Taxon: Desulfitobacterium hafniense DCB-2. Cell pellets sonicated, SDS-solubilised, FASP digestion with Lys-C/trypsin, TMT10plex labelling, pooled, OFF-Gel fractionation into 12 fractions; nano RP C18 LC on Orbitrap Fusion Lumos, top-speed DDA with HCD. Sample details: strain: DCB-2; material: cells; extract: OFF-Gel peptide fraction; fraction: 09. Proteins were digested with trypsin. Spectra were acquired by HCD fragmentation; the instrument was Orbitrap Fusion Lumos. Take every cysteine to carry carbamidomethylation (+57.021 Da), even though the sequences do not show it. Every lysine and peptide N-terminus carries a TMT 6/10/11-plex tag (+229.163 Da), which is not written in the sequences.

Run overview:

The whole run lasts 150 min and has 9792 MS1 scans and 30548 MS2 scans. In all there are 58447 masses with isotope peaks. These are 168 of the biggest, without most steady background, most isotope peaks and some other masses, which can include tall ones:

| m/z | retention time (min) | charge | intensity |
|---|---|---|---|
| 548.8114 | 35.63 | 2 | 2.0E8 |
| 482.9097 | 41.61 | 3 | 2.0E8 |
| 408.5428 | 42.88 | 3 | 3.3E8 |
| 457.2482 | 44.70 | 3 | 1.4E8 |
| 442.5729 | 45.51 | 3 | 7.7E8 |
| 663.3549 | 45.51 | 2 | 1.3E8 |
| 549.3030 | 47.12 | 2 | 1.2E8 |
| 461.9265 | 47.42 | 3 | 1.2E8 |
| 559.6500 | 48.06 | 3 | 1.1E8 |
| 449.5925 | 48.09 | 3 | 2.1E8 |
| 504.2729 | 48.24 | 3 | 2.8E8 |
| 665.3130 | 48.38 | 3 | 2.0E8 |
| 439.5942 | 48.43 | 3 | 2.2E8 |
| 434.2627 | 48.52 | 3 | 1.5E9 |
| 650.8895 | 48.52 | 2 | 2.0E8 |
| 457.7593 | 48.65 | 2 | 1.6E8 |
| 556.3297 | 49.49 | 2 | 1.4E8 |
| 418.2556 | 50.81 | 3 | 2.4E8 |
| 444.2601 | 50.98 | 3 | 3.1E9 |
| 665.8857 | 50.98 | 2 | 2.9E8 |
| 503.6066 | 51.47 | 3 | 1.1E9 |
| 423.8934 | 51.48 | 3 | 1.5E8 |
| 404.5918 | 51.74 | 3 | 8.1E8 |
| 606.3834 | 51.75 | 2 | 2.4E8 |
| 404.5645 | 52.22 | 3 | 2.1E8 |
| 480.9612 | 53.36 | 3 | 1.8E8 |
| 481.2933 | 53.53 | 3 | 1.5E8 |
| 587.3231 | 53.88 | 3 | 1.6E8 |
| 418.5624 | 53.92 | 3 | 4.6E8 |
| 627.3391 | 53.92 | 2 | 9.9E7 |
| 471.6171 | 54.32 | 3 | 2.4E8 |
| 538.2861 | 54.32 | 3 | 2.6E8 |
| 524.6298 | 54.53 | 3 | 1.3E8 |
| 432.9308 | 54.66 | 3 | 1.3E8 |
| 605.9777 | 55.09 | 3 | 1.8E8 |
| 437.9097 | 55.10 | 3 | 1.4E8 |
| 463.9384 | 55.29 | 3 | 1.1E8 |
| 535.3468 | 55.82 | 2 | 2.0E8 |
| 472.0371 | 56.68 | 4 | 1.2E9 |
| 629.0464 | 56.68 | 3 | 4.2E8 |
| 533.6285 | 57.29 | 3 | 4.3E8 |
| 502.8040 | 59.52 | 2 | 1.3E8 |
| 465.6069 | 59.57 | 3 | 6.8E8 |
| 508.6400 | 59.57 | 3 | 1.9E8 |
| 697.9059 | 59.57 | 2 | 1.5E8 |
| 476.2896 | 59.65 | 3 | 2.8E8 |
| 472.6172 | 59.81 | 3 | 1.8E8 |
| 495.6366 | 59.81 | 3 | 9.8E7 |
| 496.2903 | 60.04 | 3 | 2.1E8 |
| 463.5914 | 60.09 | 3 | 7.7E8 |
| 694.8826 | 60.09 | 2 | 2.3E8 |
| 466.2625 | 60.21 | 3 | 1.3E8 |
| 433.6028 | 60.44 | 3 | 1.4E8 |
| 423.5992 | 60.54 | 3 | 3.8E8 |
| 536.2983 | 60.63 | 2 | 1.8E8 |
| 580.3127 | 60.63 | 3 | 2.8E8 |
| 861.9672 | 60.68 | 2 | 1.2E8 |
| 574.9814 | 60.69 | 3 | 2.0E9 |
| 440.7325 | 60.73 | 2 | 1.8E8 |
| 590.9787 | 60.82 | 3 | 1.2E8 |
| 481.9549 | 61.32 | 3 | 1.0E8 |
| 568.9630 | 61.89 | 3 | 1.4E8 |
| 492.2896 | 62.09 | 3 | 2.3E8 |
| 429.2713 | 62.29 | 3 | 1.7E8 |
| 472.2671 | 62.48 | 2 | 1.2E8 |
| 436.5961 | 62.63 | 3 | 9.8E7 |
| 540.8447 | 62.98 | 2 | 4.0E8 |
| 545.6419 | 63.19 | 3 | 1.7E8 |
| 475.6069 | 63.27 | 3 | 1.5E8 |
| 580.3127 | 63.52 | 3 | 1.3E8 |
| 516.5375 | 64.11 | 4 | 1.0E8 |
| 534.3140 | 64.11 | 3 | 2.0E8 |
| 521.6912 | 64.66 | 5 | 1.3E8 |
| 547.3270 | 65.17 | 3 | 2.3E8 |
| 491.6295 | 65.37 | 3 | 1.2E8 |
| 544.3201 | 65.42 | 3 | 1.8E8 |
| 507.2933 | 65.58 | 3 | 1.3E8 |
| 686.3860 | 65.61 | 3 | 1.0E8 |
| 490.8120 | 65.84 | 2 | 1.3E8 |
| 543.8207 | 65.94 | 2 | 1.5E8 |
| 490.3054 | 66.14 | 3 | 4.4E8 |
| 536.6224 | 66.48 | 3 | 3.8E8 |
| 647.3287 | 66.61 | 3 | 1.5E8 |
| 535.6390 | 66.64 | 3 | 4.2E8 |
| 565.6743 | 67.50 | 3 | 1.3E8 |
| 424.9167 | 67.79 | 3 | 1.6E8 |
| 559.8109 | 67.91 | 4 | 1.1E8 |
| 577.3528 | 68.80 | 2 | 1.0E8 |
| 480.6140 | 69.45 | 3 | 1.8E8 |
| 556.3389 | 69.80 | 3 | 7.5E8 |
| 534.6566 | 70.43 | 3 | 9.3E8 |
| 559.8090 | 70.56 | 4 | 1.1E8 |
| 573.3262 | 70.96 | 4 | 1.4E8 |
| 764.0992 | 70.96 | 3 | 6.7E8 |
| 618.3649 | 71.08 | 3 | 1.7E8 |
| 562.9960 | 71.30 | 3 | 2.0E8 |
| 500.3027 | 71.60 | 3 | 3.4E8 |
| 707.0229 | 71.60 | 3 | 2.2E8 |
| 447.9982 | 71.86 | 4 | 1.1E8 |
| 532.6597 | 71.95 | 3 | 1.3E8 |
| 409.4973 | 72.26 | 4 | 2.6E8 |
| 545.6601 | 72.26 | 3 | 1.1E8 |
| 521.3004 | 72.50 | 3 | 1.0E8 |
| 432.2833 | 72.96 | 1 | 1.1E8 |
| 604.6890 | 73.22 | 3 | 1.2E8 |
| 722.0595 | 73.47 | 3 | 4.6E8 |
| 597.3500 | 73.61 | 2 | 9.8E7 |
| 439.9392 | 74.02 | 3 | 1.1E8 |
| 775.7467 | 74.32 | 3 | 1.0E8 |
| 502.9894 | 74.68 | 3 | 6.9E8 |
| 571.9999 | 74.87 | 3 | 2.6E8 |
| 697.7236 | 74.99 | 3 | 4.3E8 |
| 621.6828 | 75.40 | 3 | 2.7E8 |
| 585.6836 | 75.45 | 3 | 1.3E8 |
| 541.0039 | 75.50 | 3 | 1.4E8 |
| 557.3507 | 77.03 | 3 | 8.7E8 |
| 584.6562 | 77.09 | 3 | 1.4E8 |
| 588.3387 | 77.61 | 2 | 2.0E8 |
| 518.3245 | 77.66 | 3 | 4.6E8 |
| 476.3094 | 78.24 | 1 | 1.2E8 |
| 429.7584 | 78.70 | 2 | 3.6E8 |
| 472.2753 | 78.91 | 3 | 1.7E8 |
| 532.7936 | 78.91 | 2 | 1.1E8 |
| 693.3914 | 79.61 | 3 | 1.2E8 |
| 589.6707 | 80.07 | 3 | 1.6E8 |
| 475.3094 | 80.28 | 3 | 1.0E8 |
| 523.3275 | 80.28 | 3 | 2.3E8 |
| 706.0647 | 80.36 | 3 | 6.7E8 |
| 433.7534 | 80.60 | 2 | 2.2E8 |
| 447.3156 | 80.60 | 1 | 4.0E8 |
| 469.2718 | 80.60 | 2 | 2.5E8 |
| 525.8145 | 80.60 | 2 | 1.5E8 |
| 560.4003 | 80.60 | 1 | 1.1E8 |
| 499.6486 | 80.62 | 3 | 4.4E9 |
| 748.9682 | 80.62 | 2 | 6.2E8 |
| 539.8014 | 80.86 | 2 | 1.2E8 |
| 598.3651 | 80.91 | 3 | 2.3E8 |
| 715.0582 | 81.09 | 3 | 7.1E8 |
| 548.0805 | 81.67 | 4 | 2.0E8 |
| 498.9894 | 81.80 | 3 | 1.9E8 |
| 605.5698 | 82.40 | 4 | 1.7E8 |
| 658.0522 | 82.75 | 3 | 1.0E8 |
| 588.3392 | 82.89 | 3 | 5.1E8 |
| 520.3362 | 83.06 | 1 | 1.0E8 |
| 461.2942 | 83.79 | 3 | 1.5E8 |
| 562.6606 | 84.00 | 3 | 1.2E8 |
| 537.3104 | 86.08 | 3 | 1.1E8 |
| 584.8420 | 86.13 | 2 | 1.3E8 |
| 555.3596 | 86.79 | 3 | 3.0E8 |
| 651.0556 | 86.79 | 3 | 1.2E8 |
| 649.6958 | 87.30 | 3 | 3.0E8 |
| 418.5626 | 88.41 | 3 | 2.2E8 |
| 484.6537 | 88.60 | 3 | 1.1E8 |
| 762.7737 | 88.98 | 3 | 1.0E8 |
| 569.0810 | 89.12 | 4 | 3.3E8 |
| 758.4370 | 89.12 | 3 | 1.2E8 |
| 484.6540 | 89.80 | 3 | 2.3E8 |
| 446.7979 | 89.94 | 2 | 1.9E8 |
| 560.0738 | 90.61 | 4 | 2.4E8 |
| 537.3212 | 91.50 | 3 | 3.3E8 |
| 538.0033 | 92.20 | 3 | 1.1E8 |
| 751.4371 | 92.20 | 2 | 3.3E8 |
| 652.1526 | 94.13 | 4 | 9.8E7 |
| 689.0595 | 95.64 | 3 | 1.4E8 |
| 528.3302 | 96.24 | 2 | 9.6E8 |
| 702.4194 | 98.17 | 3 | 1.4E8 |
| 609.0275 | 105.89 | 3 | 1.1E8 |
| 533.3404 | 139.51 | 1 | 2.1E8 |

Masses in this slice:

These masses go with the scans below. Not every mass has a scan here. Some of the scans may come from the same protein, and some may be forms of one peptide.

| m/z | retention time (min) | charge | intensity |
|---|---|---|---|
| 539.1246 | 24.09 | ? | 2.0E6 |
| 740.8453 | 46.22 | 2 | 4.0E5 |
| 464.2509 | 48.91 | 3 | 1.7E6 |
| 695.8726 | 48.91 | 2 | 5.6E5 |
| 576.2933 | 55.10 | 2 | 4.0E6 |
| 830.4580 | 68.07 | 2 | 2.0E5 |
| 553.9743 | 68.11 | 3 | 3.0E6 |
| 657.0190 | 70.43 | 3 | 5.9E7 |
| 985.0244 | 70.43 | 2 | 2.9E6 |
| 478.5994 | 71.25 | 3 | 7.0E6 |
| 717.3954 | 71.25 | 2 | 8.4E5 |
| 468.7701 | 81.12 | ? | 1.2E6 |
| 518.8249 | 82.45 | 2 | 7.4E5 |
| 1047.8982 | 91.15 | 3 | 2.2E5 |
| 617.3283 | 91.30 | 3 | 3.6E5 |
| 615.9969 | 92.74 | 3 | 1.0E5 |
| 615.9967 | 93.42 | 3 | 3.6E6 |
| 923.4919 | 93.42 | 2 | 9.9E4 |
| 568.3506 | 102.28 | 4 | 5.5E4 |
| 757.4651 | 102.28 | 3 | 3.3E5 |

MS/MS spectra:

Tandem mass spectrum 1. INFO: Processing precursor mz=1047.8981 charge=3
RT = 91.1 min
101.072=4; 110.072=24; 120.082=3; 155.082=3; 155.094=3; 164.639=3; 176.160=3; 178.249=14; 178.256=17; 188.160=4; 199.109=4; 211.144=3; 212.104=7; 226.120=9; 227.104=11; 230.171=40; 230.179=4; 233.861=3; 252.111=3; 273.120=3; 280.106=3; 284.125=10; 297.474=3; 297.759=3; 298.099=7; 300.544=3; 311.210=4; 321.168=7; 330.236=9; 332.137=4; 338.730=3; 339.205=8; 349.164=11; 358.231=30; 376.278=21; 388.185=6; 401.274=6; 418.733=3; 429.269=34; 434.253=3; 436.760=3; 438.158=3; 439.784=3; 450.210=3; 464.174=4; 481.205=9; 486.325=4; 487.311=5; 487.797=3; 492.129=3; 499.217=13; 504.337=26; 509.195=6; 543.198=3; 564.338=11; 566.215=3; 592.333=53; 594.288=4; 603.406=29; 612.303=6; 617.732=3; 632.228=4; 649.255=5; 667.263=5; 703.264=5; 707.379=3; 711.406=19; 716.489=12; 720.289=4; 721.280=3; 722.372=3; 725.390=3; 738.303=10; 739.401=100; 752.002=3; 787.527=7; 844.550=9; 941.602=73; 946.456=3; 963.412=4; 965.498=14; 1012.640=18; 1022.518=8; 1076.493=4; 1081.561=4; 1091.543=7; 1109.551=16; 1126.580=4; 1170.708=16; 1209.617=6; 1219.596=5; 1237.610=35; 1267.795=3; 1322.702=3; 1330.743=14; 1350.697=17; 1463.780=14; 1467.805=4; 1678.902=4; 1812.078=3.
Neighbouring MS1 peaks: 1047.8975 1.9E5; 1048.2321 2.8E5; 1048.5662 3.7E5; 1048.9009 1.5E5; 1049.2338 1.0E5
Annotation: 101.07 immonium Q, 110.07 immonium H, 120.08 immonium F, 155.08 int PG, 199.11 int PE-CO, 211.14 int LP, 212.10 int PN, 226.12 int APG, 227.10 int PE, 230.17 cleaved tag, 252.11 int NH, 273.12 int GSQ, 284.13 int PEG, 298.10 int HC, 330.24 a1, 339.21 int PGAI, 349.16 int PNH, 358.23 b1, 376.28 y1, 401.27 a2, 429.27 b2, 486.33 y2-H2O, 487.31 y2-NH3, 499.22 int PEGSQ, 504.34 y2, 509.20 int PNHC, 564.34 a3, 566.22 int PNHCG, 592.33 b3, 603.41 y3, 612.30 int PEGSQI, 667.26 int PNHCGT, 711.41 a4, 716.49 y4, 722.37 b4-NH3, 739.40 b4, 787.53 y5, 844.55 y6, 941.60 y7, 965.50 b6, 1012.64 y8, 1022.52 b7, 1081.56 a8, 1091.54 b8-H2O, 1109.55 b8, 1170.71 y10, 1209.62 a9, 1219.60 b9-H2O, 1237.61 b9, 1322.70 a10, 1330.74 y11, 1350.70 b10, 1463.78 b11, 1467.81 y12, 1678.90 y14
Top hit: QAYFPEGSQILPNHCGTAPGAIVQK
P(correct): 0.99
Runners-up: none found
Protein: Putative competence-damage inducible protein (cinA, B8G081)

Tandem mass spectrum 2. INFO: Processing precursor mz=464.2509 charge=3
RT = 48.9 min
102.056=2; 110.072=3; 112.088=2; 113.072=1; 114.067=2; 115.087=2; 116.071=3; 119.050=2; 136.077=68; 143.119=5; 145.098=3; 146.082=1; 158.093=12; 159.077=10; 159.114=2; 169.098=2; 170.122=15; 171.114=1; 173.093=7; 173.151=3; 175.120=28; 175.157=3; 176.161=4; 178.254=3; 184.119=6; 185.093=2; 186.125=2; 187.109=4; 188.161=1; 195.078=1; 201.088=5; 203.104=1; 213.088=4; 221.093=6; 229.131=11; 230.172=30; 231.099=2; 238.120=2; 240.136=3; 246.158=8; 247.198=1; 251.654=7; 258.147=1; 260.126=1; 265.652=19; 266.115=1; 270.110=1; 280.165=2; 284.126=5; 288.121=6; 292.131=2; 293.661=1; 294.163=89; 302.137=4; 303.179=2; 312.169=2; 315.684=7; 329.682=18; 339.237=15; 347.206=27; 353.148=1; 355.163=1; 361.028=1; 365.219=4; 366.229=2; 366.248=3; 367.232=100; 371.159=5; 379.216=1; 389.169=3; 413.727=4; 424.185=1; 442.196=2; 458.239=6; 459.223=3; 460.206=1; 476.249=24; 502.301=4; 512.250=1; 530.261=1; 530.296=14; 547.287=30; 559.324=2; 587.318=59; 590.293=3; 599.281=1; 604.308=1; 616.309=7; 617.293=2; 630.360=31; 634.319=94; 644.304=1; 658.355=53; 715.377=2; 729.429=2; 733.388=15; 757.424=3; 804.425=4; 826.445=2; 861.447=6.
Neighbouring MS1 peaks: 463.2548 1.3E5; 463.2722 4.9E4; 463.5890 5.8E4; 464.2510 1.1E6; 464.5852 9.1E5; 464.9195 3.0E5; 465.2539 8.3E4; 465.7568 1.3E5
Annotation: 102.06 immonium E, 110.07 immonium H, 112.09 immonium R-NH3, 136.08 immonium Y, 143.12 int AV-CO, 145.10 int TA-CO, 158.09 y1-NH3, 159.08 int SA, 159.11 int VS-CO, 169.10 int VS-H2O, 171.11 int AV, 173.09 int TA, 175.12 y1, 184.12 b1++, 187.11 int VS, 201.09 int AE, 203.10 int ET-CO, 213.09 int ET-H2O, 221.09 int YG, 229.13 y2-NH3, 230.17 cleaved tag, 231.10 int ET, 240.14 int AVS-H2O, 246.16 y2, 258.15 int AVS, 265.65 b2++, 270.11 int SAE-H2O, 284.13 int AET-H2O, 288.12 int SAE, 292.13 int YGA, 294.16 b3++, 302.14 int AET, 329.68 b4++, 339.24 a1, 347.21 y3, 367.23 b1, 379.22 b5++, 389.17 int SAET, 413.73 b6-H2O++, 458.24 y4-H2O, 459.22 y4-NH3, 476.25 y4, 502.30 a2, 530.26 y5-NH3, 530.30 b2, 547.29 y5, 559.32 a3, 587.32 b3, 616.31 y6-H2O, 617.29 y6-NH3, 630.36 a4, 634.32 y6, 658.36 b4, 715.38 y7-H2O, 729.43 a5, 733.39 y7, 757.42 b5, 804.43 y8, 826.45 b6-H2O, 861.45 y9
Top hit: HYGAVSAETAR
P(correct): 0.99
Runners-up: none found
Protein: Putative competence-damage inducible protein (cinA, B8G081)

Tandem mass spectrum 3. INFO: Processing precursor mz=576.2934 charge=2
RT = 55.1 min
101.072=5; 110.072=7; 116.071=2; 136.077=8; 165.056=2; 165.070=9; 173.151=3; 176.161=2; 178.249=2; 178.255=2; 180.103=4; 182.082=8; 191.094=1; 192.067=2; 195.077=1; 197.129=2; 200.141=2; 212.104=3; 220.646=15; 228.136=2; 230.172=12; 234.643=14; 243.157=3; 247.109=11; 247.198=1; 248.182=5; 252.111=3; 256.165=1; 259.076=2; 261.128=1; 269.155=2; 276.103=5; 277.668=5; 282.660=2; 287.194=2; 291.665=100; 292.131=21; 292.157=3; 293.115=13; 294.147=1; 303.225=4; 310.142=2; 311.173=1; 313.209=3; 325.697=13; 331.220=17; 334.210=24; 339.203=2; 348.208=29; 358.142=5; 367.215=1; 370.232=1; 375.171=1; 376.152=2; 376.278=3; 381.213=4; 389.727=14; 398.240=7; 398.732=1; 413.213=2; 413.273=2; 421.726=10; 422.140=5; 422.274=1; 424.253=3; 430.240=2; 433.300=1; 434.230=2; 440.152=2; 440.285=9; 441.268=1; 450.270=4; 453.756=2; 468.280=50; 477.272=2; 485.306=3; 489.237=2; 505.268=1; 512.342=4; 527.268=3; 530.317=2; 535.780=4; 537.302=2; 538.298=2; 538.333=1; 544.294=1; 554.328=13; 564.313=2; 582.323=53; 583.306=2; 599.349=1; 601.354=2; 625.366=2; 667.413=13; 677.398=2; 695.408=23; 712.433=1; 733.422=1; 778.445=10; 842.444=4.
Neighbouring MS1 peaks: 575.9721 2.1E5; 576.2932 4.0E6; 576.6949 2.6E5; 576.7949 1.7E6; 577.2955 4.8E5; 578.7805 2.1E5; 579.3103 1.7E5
Annotation: 101.07 immonium Q, 110.07 immonium H, 136.08 immonium Y, 182.08 y1, 230.17 cleaved tag, 292.13 y2-H2O, 293.12 y2-NH3, 303.23 a1, 310.14 y2, 331.22 b1, 339.20 b4-H2O++, 348.21 b4++, 375.17 int NLM(+15.99), 413.21 b5-NH3++, 421.73 b5++, 440.15 y3-NH3, 440.29 a2, 450.27 b2-H2O, 468.28 b2, 544.29 parent-CH4SO++, 554.33 a3, 564.31 b3-H2O, 582.32 b3, 667.41 a4, 677.40 b4-H2O, 695.41 b4, 778.45 b5-CH4SO, 842.44 b5
Top hit: THNLM(+15.99)QY
P(correct): 0.99
Runners-up: none found
Protein: Chromosome segregation ATPase-like protein (Dhaf_2035, B8FRF7)

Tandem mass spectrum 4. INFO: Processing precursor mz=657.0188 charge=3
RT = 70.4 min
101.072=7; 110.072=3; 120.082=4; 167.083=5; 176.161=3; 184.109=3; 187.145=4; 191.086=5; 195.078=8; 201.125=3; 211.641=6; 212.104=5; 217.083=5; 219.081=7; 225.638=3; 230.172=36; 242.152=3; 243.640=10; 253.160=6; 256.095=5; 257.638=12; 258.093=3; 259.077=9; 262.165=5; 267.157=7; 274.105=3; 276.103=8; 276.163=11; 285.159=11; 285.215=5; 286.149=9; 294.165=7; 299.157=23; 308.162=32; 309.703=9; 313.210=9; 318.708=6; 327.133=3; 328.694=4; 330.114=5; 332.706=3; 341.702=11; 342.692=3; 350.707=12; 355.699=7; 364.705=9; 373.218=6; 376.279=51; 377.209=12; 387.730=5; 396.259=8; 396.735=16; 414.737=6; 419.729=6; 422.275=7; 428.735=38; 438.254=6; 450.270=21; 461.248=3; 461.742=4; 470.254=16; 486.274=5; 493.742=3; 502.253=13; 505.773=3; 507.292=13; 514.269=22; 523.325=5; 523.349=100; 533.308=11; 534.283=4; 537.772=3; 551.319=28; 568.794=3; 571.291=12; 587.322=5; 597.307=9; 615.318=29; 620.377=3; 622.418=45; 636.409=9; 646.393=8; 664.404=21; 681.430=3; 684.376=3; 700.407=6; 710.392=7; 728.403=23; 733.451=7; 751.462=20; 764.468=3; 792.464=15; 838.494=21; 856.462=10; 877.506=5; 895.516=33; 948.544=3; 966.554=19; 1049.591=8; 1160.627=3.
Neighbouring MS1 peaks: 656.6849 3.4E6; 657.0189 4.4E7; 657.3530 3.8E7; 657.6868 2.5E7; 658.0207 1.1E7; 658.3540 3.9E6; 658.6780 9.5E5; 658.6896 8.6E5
Annotation: 101.07 immonium Q, 110.07 immonium H, 120.08 immonium F, 191.09 int M(+15.99)A-CO, 217.08 int SE, 219.08 int M(+15.99)A, 230.17 cleaved tag, 242.15 int IQ, 256.10 int GSE-H2O, 257.64 b2++, 274.11 int GSE, 276.10 int QM(+15.99), 299.16 b3-H2O++, 308.16 b3++, 355.70 b4-H2O++, 364.71 b4++, 376.28 y1, 377.21 b1, 419.73 b5-H2O++, 428.74 b5++, 450.27 b2-CH4SO, 486.27 a2, 493.74 b6-NH3++, 502.25 b6++, 514.27 b2, 523.35 y2, 537.77 b7++, 551.32 b3-CH4SO, 587.32 a3, 597.31 b3-H2O, 615.32 b3, 622.42 y3, 664.40 b4-CH4SO, 700.41 a4, 710.39 b4-H2O, 728.40 b4, 733.45 y4-H2O, 751.46 y4, 792.46 b5-CH4SO, 838.49 y5, 856.46 b5, 877.51 y6-H2O, 895.52 y6, 948.54 y7-H2O, 966.55 y7, 1049.59 y8-CH4SO
Top hit: M(+15.99)HTIQM(+15.99)AGSEVFK
P(correct): 0.99
Runners-up: none found
Protein: Beta-ketoacyl-[acyl-carrier-protein] synthase III (fabH, B8FRS6)

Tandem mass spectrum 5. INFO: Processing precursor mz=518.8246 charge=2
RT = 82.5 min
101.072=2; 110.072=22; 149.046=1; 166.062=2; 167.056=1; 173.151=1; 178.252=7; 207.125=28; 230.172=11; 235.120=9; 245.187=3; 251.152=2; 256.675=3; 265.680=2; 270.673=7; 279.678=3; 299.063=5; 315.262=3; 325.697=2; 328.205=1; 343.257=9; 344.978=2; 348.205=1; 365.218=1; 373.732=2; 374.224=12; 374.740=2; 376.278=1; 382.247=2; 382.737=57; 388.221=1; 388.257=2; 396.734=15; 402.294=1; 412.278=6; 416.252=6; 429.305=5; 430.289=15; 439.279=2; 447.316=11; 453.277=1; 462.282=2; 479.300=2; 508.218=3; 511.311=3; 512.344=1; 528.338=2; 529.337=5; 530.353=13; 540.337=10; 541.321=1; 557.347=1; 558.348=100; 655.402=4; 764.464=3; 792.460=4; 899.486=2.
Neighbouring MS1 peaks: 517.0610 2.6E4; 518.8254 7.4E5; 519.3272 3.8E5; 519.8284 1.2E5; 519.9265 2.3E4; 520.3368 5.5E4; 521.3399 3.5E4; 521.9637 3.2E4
Annotation: 101.07 immonium Q, 110.07 immonium H, 207.13 int PH-CO, 230.17 cleaved tag, 235.12 int PH, 245.19 y2, 251.15 int HL, 315.26 a1, 343.26 b1, 348.21 int PHL, 382.25 y3, 388.22 b5-NH3++, 396.73 b5++, 402.29 a2, 412.28 b2-H2O, 430.29 b2, 453.28 b6++, 479.30 y4, 530.35 a3, 540.34 b3-H2O, 541.32 b3-NH3, 558.35 b3, 655.40 b4, 764.46 a5, 792.46 b5
Top hit: ISQPHLL
P(correct): 0.99
Runners-up: none found
Protein: Quinolinate synthase (nadA, B8FY93)

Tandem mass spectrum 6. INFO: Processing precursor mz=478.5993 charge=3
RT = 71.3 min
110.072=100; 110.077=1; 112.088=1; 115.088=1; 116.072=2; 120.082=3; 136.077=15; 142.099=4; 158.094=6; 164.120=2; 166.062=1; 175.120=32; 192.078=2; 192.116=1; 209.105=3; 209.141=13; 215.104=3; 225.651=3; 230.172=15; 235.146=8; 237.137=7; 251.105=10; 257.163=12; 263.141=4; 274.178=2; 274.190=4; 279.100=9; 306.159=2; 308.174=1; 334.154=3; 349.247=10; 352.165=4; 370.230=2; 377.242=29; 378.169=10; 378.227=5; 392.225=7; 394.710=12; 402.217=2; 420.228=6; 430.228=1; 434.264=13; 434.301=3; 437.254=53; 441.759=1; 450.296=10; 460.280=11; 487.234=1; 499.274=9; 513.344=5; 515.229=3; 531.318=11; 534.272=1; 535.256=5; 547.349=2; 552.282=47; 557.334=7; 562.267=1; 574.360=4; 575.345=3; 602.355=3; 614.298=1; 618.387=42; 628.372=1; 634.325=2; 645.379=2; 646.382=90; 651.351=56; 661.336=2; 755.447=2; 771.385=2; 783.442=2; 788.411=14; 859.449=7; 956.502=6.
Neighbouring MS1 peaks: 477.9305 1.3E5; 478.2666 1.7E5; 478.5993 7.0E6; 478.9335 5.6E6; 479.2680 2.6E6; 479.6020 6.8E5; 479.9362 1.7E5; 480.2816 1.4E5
Annotation: 110.07 immonium H, 112.09 immonium R-NH3, 120.08 immonium F, 136.08 immonium Y, 158.09 y1-NH3, 175.12 y1, 209.11 int AH, 209.14 int HV-CO, 215.10 int VD, 230.17 cleaved tag, 235.15 int YV-CO, 237.14 int HV, 251.11 int DY-CO, 257.16 y2-NH3, 263.14 int YV, 274.19 y2, 279.10 int DY, 306.16 int PAH, 308.17 int AHV, 349.25 a1, 352.17 int HVD, 377.24 b1, 378.17 int VDY, 392.23 b5++, 394.71 y6++, 420.23 y3-NH3, 430.23 y7++, 437.25 y3, 441.76 b6++, 450.30 a2, 460.28 b2-H2O, 499.27 b7++, 515.23 int HVDY, 534.27 y4-H2O, 535.26 y4-NH3, 547.35 a3, 552.28 y4, 557.33 b3-H2O, 575.35 b3, 618.39 a4, 628.37 b4-H2O, 634.33 y5-NH3, 646.38 b4, 651.35 y5, 755.45 a5, 771.39 y6-NH3, 783.44 b5, 788.41 y6, 859.45 y7, 956.50 y8
Top hit: FTPAHVDYVR
P(correct): 0.99
Runners-up: none found
Protein: Quinolinate synthase (nadA, B8FY93)

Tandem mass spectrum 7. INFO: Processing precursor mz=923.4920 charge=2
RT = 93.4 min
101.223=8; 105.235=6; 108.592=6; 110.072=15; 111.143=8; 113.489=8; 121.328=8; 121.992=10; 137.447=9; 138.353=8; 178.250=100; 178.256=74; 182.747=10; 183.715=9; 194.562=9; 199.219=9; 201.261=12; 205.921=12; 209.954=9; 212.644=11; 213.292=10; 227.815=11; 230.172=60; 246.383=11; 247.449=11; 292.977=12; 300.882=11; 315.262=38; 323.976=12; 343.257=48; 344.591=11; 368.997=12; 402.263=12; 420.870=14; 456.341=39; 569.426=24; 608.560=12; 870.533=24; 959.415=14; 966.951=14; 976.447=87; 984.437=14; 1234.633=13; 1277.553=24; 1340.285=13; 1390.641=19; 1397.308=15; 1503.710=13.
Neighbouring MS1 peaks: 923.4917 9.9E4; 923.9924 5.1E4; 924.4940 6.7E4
Annotation: 110.07 immonium H, 230.17 cleaved tag, 315.26 a1, 343.26 b1, 456.34 b2, 569.43 b3, 870.53 b5, 959.42 y8-NH3, 976.45 y8, 1277.55 y10, 1390.64 y11
Top hit: IILWDGYCGVHQR
P(correct): 0.90
Runners-up: none found
Protein: Quinolinate synthase (nadA, B8FY93)

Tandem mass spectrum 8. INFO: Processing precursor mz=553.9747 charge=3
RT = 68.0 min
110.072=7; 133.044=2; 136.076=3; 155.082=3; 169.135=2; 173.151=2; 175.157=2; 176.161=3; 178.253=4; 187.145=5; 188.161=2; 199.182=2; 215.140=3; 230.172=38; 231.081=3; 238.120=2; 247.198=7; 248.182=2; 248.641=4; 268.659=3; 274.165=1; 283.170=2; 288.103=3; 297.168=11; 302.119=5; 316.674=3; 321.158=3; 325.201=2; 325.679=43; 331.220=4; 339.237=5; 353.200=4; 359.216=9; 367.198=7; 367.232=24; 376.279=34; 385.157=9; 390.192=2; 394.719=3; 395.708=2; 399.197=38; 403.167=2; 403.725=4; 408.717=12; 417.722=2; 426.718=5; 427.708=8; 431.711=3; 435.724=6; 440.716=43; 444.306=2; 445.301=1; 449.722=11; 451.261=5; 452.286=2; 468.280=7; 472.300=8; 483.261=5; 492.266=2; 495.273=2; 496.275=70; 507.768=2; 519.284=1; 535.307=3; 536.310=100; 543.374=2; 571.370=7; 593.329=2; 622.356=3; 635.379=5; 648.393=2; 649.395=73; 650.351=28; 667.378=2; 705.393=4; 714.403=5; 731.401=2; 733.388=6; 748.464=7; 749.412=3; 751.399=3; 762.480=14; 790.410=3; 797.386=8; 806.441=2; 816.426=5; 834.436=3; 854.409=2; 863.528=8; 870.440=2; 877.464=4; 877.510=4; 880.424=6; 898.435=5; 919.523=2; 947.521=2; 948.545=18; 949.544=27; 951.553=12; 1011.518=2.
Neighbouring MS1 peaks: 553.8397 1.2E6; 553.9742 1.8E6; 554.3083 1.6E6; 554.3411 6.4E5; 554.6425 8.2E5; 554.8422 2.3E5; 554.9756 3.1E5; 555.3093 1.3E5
Annotation: 110.07 immonium H, 133.04 immonium C(cam), 155.08 int PG, 187.15 int TL-CO, 215.14 int TL, 230.17 cleaved tag, 248.64 b2++, 268.66 y2++, 297.17 b3++, 302.12 int PGM(+15.99), 316.67 b4-H2O++, 325.20 y3++, 325.68 b4++, 339.24 a1, 367.23 b1, 376.28 y1, 390.19 b5-H2O++, 399.20 b5++, 403.17 int PGM(+15.99)T, 440.72 b6-H2O++, 449.72 b6++, 468.28 a2, 496.28 b2, 519.28 y2-NH3, 536.31 y2, 593.33 b3, 622.36 a4, 649.40 y3, 650.35 b4, 733.39 b5-CH4SO, 762.48 y4, 797.39 b5, 834.44 b6-CH4SO, 863.53 y5, 870.44 a6, 880.42 b6-H2O, 898.44 b6, 947.52 b7-CH4SO, 1011.52 b7
Top hit: HEPGM(+15.99)TLLCK
P(correct): 0.99
Runners-up: none found
Protein: Putative competence-damage inducible protein (cinA, B8G081)

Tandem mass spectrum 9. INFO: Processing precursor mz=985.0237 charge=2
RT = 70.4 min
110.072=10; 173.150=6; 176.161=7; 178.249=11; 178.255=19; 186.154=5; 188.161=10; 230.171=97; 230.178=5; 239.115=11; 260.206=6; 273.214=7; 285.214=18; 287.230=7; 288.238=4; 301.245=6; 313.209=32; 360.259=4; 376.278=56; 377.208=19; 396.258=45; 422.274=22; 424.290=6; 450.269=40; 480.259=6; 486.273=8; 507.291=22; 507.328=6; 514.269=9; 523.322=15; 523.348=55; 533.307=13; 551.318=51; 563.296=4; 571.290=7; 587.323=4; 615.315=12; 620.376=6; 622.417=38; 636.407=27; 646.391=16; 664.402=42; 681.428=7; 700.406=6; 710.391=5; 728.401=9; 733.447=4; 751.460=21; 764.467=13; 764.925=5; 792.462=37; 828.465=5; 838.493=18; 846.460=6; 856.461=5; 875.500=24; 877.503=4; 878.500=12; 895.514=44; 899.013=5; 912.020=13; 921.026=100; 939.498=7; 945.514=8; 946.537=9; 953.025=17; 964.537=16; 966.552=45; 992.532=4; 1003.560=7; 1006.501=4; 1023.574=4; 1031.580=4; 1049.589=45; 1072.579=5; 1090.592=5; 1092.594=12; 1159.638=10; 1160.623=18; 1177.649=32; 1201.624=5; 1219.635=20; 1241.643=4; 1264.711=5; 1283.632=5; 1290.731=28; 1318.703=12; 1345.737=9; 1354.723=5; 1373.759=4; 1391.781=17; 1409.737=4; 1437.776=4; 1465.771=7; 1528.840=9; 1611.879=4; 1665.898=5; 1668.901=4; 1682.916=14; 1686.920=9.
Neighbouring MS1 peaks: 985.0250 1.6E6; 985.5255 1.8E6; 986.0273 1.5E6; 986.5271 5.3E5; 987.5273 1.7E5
The same neutral mass as scan 4, at another charge and at about the same time. Recurring here: scan 4's b5, y1, y2, y3, y4, y5, y6 and y7.
Annotation: 110.07 immonium H, 230.17 cleaved tag, 376.28 y1, 377.21 b1, 450.27 b2-CH4SO, 480.26 int HTIQ, 486.27 a2, 514.27 b2, 523.35 y2, 551.32 b3-CH4SO, 587.32 a3, 615.32 b3, 622.42 y3, 664.40 b4-CH4SO, 700.41 a4, 710.39 b4-H2O, 728.40 b4, 733.45 y4-H2O, 751.46 y4, 792.46 b5-CH4SO, 828.47 a5, 838.49 y5, 856.46 b5, 877.50 y6-H2O, 895.51 y6, 939.50 b6-CH4SO, 953.03 parent-CH4SO++, 966.55 y7, 1049.59 y8-CH4SO, 1177.65 y9-CH4SO, 1241.64 y9, 1283.63 b10-CH4SO, 1290.73 y10-CH4SO, 1354.72 y10, 1391.78 y11-CH4SO, 1437.78 y11-H2O, 1528.84 y12-CH4SO
Top hit: M(+15.99)HTIQM(+15.99)AGSEVFK
P(correct): 0.99
Runners-up: none found
Protein: Beta-ketoacyl-[acyl-carrier-protein] synthase III (fabH, B8FRS6)

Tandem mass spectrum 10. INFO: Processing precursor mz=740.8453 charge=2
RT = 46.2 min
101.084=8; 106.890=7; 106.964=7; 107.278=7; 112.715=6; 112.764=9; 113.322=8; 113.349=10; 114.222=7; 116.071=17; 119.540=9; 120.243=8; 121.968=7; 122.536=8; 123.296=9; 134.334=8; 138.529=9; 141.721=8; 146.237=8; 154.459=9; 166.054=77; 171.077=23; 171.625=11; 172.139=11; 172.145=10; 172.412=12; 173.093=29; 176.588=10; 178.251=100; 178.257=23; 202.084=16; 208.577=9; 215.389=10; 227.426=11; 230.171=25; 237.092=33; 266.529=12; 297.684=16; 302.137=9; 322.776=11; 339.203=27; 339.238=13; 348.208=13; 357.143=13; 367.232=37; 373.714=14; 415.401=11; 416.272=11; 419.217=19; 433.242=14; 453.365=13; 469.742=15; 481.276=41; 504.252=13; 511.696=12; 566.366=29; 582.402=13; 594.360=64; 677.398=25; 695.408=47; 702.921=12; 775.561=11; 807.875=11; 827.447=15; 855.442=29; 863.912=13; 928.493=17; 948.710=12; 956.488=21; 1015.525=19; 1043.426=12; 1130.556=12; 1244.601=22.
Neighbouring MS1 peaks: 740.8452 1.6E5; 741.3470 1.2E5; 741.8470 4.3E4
Annotation: 166.05 y1, 173.09 y2-CH4SO, 230.17 cleaved tag, 237.09 y2, 339.24 a1, 367.23 b1, 419.22 b6-H2O++, 469.74 b7-H2O++, 481.28 b3, 566.37 a4, 594.36 b4, 677.40 b5-H2O, 695.41 b5, 827.45 a6, 855.44 b6, 928.49 a7, 956.49 b7, 1130.56 b9, 1244.60 b10
Top hit: HGGLTCTSSNAM(+15.99)
P(correct): 0.99
Runners-up: none found
Protein: Quinolinate synthase (nadA, B8FY93)

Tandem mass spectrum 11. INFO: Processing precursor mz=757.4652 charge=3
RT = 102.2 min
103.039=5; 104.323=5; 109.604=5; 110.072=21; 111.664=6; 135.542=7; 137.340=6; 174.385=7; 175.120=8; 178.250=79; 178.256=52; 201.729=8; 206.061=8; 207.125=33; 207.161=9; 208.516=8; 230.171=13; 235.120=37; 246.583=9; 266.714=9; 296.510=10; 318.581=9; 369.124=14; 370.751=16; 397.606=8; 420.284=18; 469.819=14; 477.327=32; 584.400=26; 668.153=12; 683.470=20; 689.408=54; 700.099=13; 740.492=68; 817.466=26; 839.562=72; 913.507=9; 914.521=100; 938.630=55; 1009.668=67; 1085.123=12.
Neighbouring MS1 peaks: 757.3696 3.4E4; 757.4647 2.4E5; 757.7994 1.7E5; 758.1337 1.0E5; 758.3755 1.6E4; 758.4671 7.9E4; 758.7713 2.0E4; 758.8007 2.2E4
Annotation: 110.07 immonium H, 207.13 int PH-CO, 230.17 cleaved tag, 235.12 int PH, 477.33 y2, 584.40 b3, 683.47 b4, 689.41 y4, 740.49 b5, 817.47 y6, 839.56 b6, 914.52 y7, 938.63 b7, 1009.67 b8
Top hit: LLQVGVVAPHLPGAPDTK
P(correct): 0.99
Runners-up: none found
Protein: Beta-galactosidase/beta-glucuronidase-like protein (Dhaf_4077, B8FT70)

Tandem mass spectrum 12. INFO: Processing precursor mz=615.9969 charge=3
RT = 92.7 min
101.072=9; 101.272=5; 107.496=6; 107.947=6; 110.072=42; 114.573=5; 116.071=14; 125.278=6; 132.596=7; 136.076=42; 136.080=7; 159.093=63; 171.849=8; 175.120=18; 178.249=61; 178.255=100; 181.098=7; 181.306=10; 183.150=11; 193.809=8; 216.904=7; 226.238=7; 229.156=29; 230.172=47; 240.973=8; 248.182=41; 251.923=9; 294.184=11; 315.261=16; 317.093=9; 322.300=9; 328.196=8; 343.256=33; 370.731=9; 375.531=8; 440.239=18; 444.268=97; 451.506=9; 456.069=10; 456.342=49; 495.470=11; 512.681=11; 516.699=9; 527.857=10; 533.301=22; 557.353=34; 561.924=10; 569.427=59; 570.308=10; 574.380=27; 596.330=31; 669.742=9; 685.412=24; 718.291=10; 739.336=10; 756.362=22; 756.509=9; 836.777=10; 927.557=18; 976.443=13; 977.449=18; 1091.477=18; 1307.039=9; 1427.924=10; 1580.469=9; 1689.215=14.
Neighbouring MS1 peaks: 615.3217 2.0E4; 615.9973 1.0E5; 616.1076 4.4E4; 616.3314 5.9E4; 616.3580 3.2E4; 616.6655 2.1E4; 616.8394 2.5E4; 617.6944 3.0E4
The same neutral mass as scan 7, in a different charge state. Shared peaks include scan 7's b1, b2, b3 and y8.
Annotation: 101.07 immonium Q, 110.07 immonium H, 136.08 immonium Y, 159.09 immonium W, 175.12 y1, 230.17 cleaved tag, 315.26 a1, 343.26 b1, 440.24 y3, 456.34 b2, 569.43 b3, 596.33 y5, 739.34 y6-NH3, 756.36 y6, 927.56 b6, 976.44 y8, 1091.48 y9
Top hit: IILWDGYCGVHQR
P(correct): 0.99
Runners-up: none found
Protein: Quinolinate synthase (nadA, B8FY93)

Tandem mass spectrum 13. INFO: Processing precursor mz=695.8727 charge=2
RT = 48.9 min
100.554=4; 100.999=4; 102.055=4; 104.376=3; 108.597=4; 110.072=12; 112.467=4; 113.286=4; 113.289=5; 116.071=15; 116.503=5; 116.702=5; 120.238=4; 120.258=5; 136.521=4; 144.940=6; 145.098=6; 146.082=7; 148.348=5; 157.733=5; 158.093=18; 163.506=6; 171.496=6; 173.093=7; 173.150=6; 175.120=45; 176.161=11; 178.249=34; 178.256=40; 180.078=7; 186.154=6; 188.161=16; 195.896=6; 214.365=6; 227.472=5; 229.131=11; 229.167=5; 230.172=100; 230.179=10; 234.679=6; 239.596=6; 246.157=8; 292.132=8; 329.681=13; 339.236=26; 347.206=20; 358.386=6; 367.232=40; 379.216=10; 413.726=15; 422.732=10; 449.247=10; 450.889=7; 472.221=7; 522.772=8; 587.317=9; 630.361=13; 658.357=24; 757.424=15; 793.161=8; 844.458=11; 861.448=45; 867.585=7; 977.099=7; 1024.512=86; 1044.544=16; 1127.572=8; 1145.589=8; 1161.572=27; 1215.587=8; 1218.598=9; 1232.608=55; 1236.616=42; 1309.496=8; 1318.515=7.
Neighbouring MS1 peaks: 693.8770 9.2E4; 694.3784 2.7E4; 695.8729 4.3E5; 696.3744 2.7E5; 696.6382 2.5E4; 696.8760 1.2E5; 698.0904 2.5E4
The same neutral mass as scan 2, at another charge and at about the same time. Shared peaks include that scan's b3, b4, b5, b5++, y1, y2, y3 and y9.
Annotation: 102.06 immonium E, 110.07 immonium H, 145.10 int TA-CO, 158.09 y1-NH3, 173.09 int TA, 175.12 y1, 229.13 y2-NH3, 230.17 cleaved tag, 246.16 y2, 292.13 int YGA, 339.24 a1, 347.21 y3, 367.23 b1, 379.22 b5++, 413.73 b6-H2O++, 422.73 b6++, 449.25 b7-H2O++, 522.77 b8++, 587.32 b3, 630.36 a4, 658.36 b4, 757.42 b5, 844.46 b6, 861.45 y9, 1024.51 y10, 1044.54 b8, 1127.57 b9-H2O, 1145.59 b9
Top hit: HYGAVSAETAR
P(correct): 0.99
Runners-up: none found
Protein: Putative competence-damage inducible protein (cinA, B8G081)

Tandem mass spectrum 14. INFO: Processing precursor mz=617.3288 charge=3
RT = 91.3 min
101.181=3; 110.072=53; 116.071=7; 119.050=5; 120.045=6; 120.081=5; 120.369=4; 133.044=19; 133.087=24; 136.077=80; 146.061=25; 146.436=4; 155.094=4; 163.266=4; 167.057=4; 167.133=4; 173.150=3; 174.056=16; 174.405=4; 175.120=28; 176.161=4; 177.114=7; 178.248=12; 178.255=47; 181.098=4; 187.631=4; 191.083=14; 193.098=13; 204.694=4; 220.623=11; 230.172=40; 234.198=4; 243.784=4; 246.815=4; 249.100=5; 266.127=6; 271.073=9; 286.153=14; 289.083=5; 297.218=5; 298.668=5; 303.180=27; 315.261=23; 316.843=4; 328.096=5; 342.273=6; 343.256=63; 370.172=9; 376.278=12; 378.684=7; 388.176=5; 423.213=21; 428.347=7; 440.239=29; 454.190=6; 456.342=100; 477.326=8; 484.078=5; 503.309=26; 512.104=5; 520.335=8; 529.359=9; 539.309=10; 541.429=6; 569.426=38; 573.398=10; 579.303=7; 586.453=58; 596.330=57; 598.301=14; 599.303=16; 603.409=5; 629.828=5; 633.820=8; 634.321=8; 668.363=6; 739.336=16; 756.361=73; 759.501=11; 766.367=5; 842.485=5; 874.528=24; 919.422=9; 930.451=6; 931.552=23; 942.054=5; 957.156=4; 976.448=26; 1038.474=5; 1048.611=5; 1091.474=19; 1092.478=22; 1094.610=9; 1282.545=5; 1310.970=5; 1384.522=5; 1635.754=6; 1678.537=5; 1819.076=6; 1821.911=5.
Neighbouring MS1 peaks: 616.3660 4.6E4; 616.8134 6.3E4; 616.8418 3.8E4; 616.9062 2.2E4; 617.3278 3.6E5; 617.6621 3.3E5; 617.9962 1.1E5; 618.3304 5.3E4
Compared with scan 7, this peptide measures about 4.00 Da heavier. The peaks in common include that scan's b1, b2, b3 and y8. Shifted by that mass: scan 7's b5 to 874.53.
Annotation: 110.07 immonium H, 133.04 immonium C(cam), 136.08 immonium Y, 175.12 y1, 220.62 y3++, 230.17 cleaved tag, 266.13 int HQ, 286.15 y2-NH3, 298.67 y5++, 303.18 y2, 315.26 a1, 343.26 b1, 370.17 y6-NH3++, 378.68 y6++, 423.21 y3-NH3, 428.35 a2, 440.24 y3, 454.19 int CGVH, 456.34 b2, 539.31 y4, 541.43 a3, 569.43 b3, 579.30 y5-NH3, 596.33 y5, 739.34 y6-NH3, 756.36 y6, 759.50 b4, 874.53 b5, 919.42 y7, 931.55 b6, 976.45 y8, 1091.47 y9, 1092.48 y9 isotope, 1094.61 b7
Top hit: IILW(+3.99)DGYCGVHQR
P(correct): 0.90
Runners-up: none found
Protein: Quinolinate synthase (nadA, B8FY93)

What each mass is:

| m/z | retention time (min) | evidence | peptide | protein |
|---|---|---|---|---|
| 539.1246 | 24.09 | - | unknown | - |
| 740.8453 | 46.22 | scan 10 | HGGLTCTSSNAM(+15.99) | nadA |
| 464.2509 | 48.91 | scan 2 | HYGAVSAETAR | cinA |
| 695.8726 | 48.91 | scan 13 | HYGAVSAETAR | cinA |
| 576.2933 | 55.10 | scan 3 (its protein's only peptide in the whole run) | THNLM(+15.99)QY | Chromosome segregation ATPase-like protein (B8FRF7) (rests on one peptide) |
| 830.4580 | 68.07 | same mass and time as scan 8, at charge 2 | HEPGM(+15.99)TLLCK | cinA |
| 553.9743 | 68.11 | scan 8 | HEPGM(+15.99)TLLCK | cinA |
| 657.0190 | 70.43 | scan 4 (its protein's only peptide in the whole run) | M(+15.99)HTIQM(+15.99)AGSEVFK | fabH (rests on one peptide) |
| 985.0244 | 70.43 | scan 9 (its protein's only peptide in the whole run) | M(+15.99)HTIQM(+15.99)AGSEVFK | fabH (rests on one peptide) |
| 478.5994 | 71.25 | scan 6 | FTPAHVDYVR | nadA |
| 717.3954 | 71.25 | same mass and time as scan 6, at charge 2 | FTPAHVDYVR | nadA |
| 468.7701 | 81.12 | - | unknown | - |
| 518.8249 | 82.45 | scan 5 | ISQPHLL | nadA |
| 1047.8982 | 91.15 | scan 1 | QAYFPEGSQILPNHCGTAPGAIVQK | cinA |
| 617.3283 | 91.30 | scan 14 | IILW(+3.99)DGYCGVHQR | nadA |
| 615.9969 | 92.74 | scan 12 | IILWDGYCGVHQR | nadA |
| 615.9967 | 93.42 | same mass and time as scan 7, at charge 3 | IILWDGYCGVHQR | nadA |
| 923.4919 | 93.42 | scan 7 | IILWDGYCGVHQR | nadA |
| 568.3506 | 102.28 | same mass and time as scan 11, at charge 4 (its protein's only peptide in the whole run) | LLQVGVVAPHLPGAPDTK | Beta-galactosidase/beta-glucuronidase-like protein (B8FT70) (rests on one peptide) |
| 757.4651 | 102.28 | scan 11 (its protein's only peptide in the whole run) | LLQVGVVAPHLPGAPDTK | Beta-galactosidase/beta-glucuronidase-like protein (B8FT70) (rests on one peptide) |

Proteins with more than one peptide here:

- Scans 1, 2, 8 and 13: 3 peptides of Putative competence-damage inducible protein (cinA, B8G081). These scans cover residues 117-141, 205-214 and 323-333 of its 415 residues.
- Scans 5, 6, 7, 10, 12 and 14: 4 peptides of Quinolinate synthase (nadA, B8FY93). These scans cover residues 148-159, 214-236 and 317-323 of its 360 residues.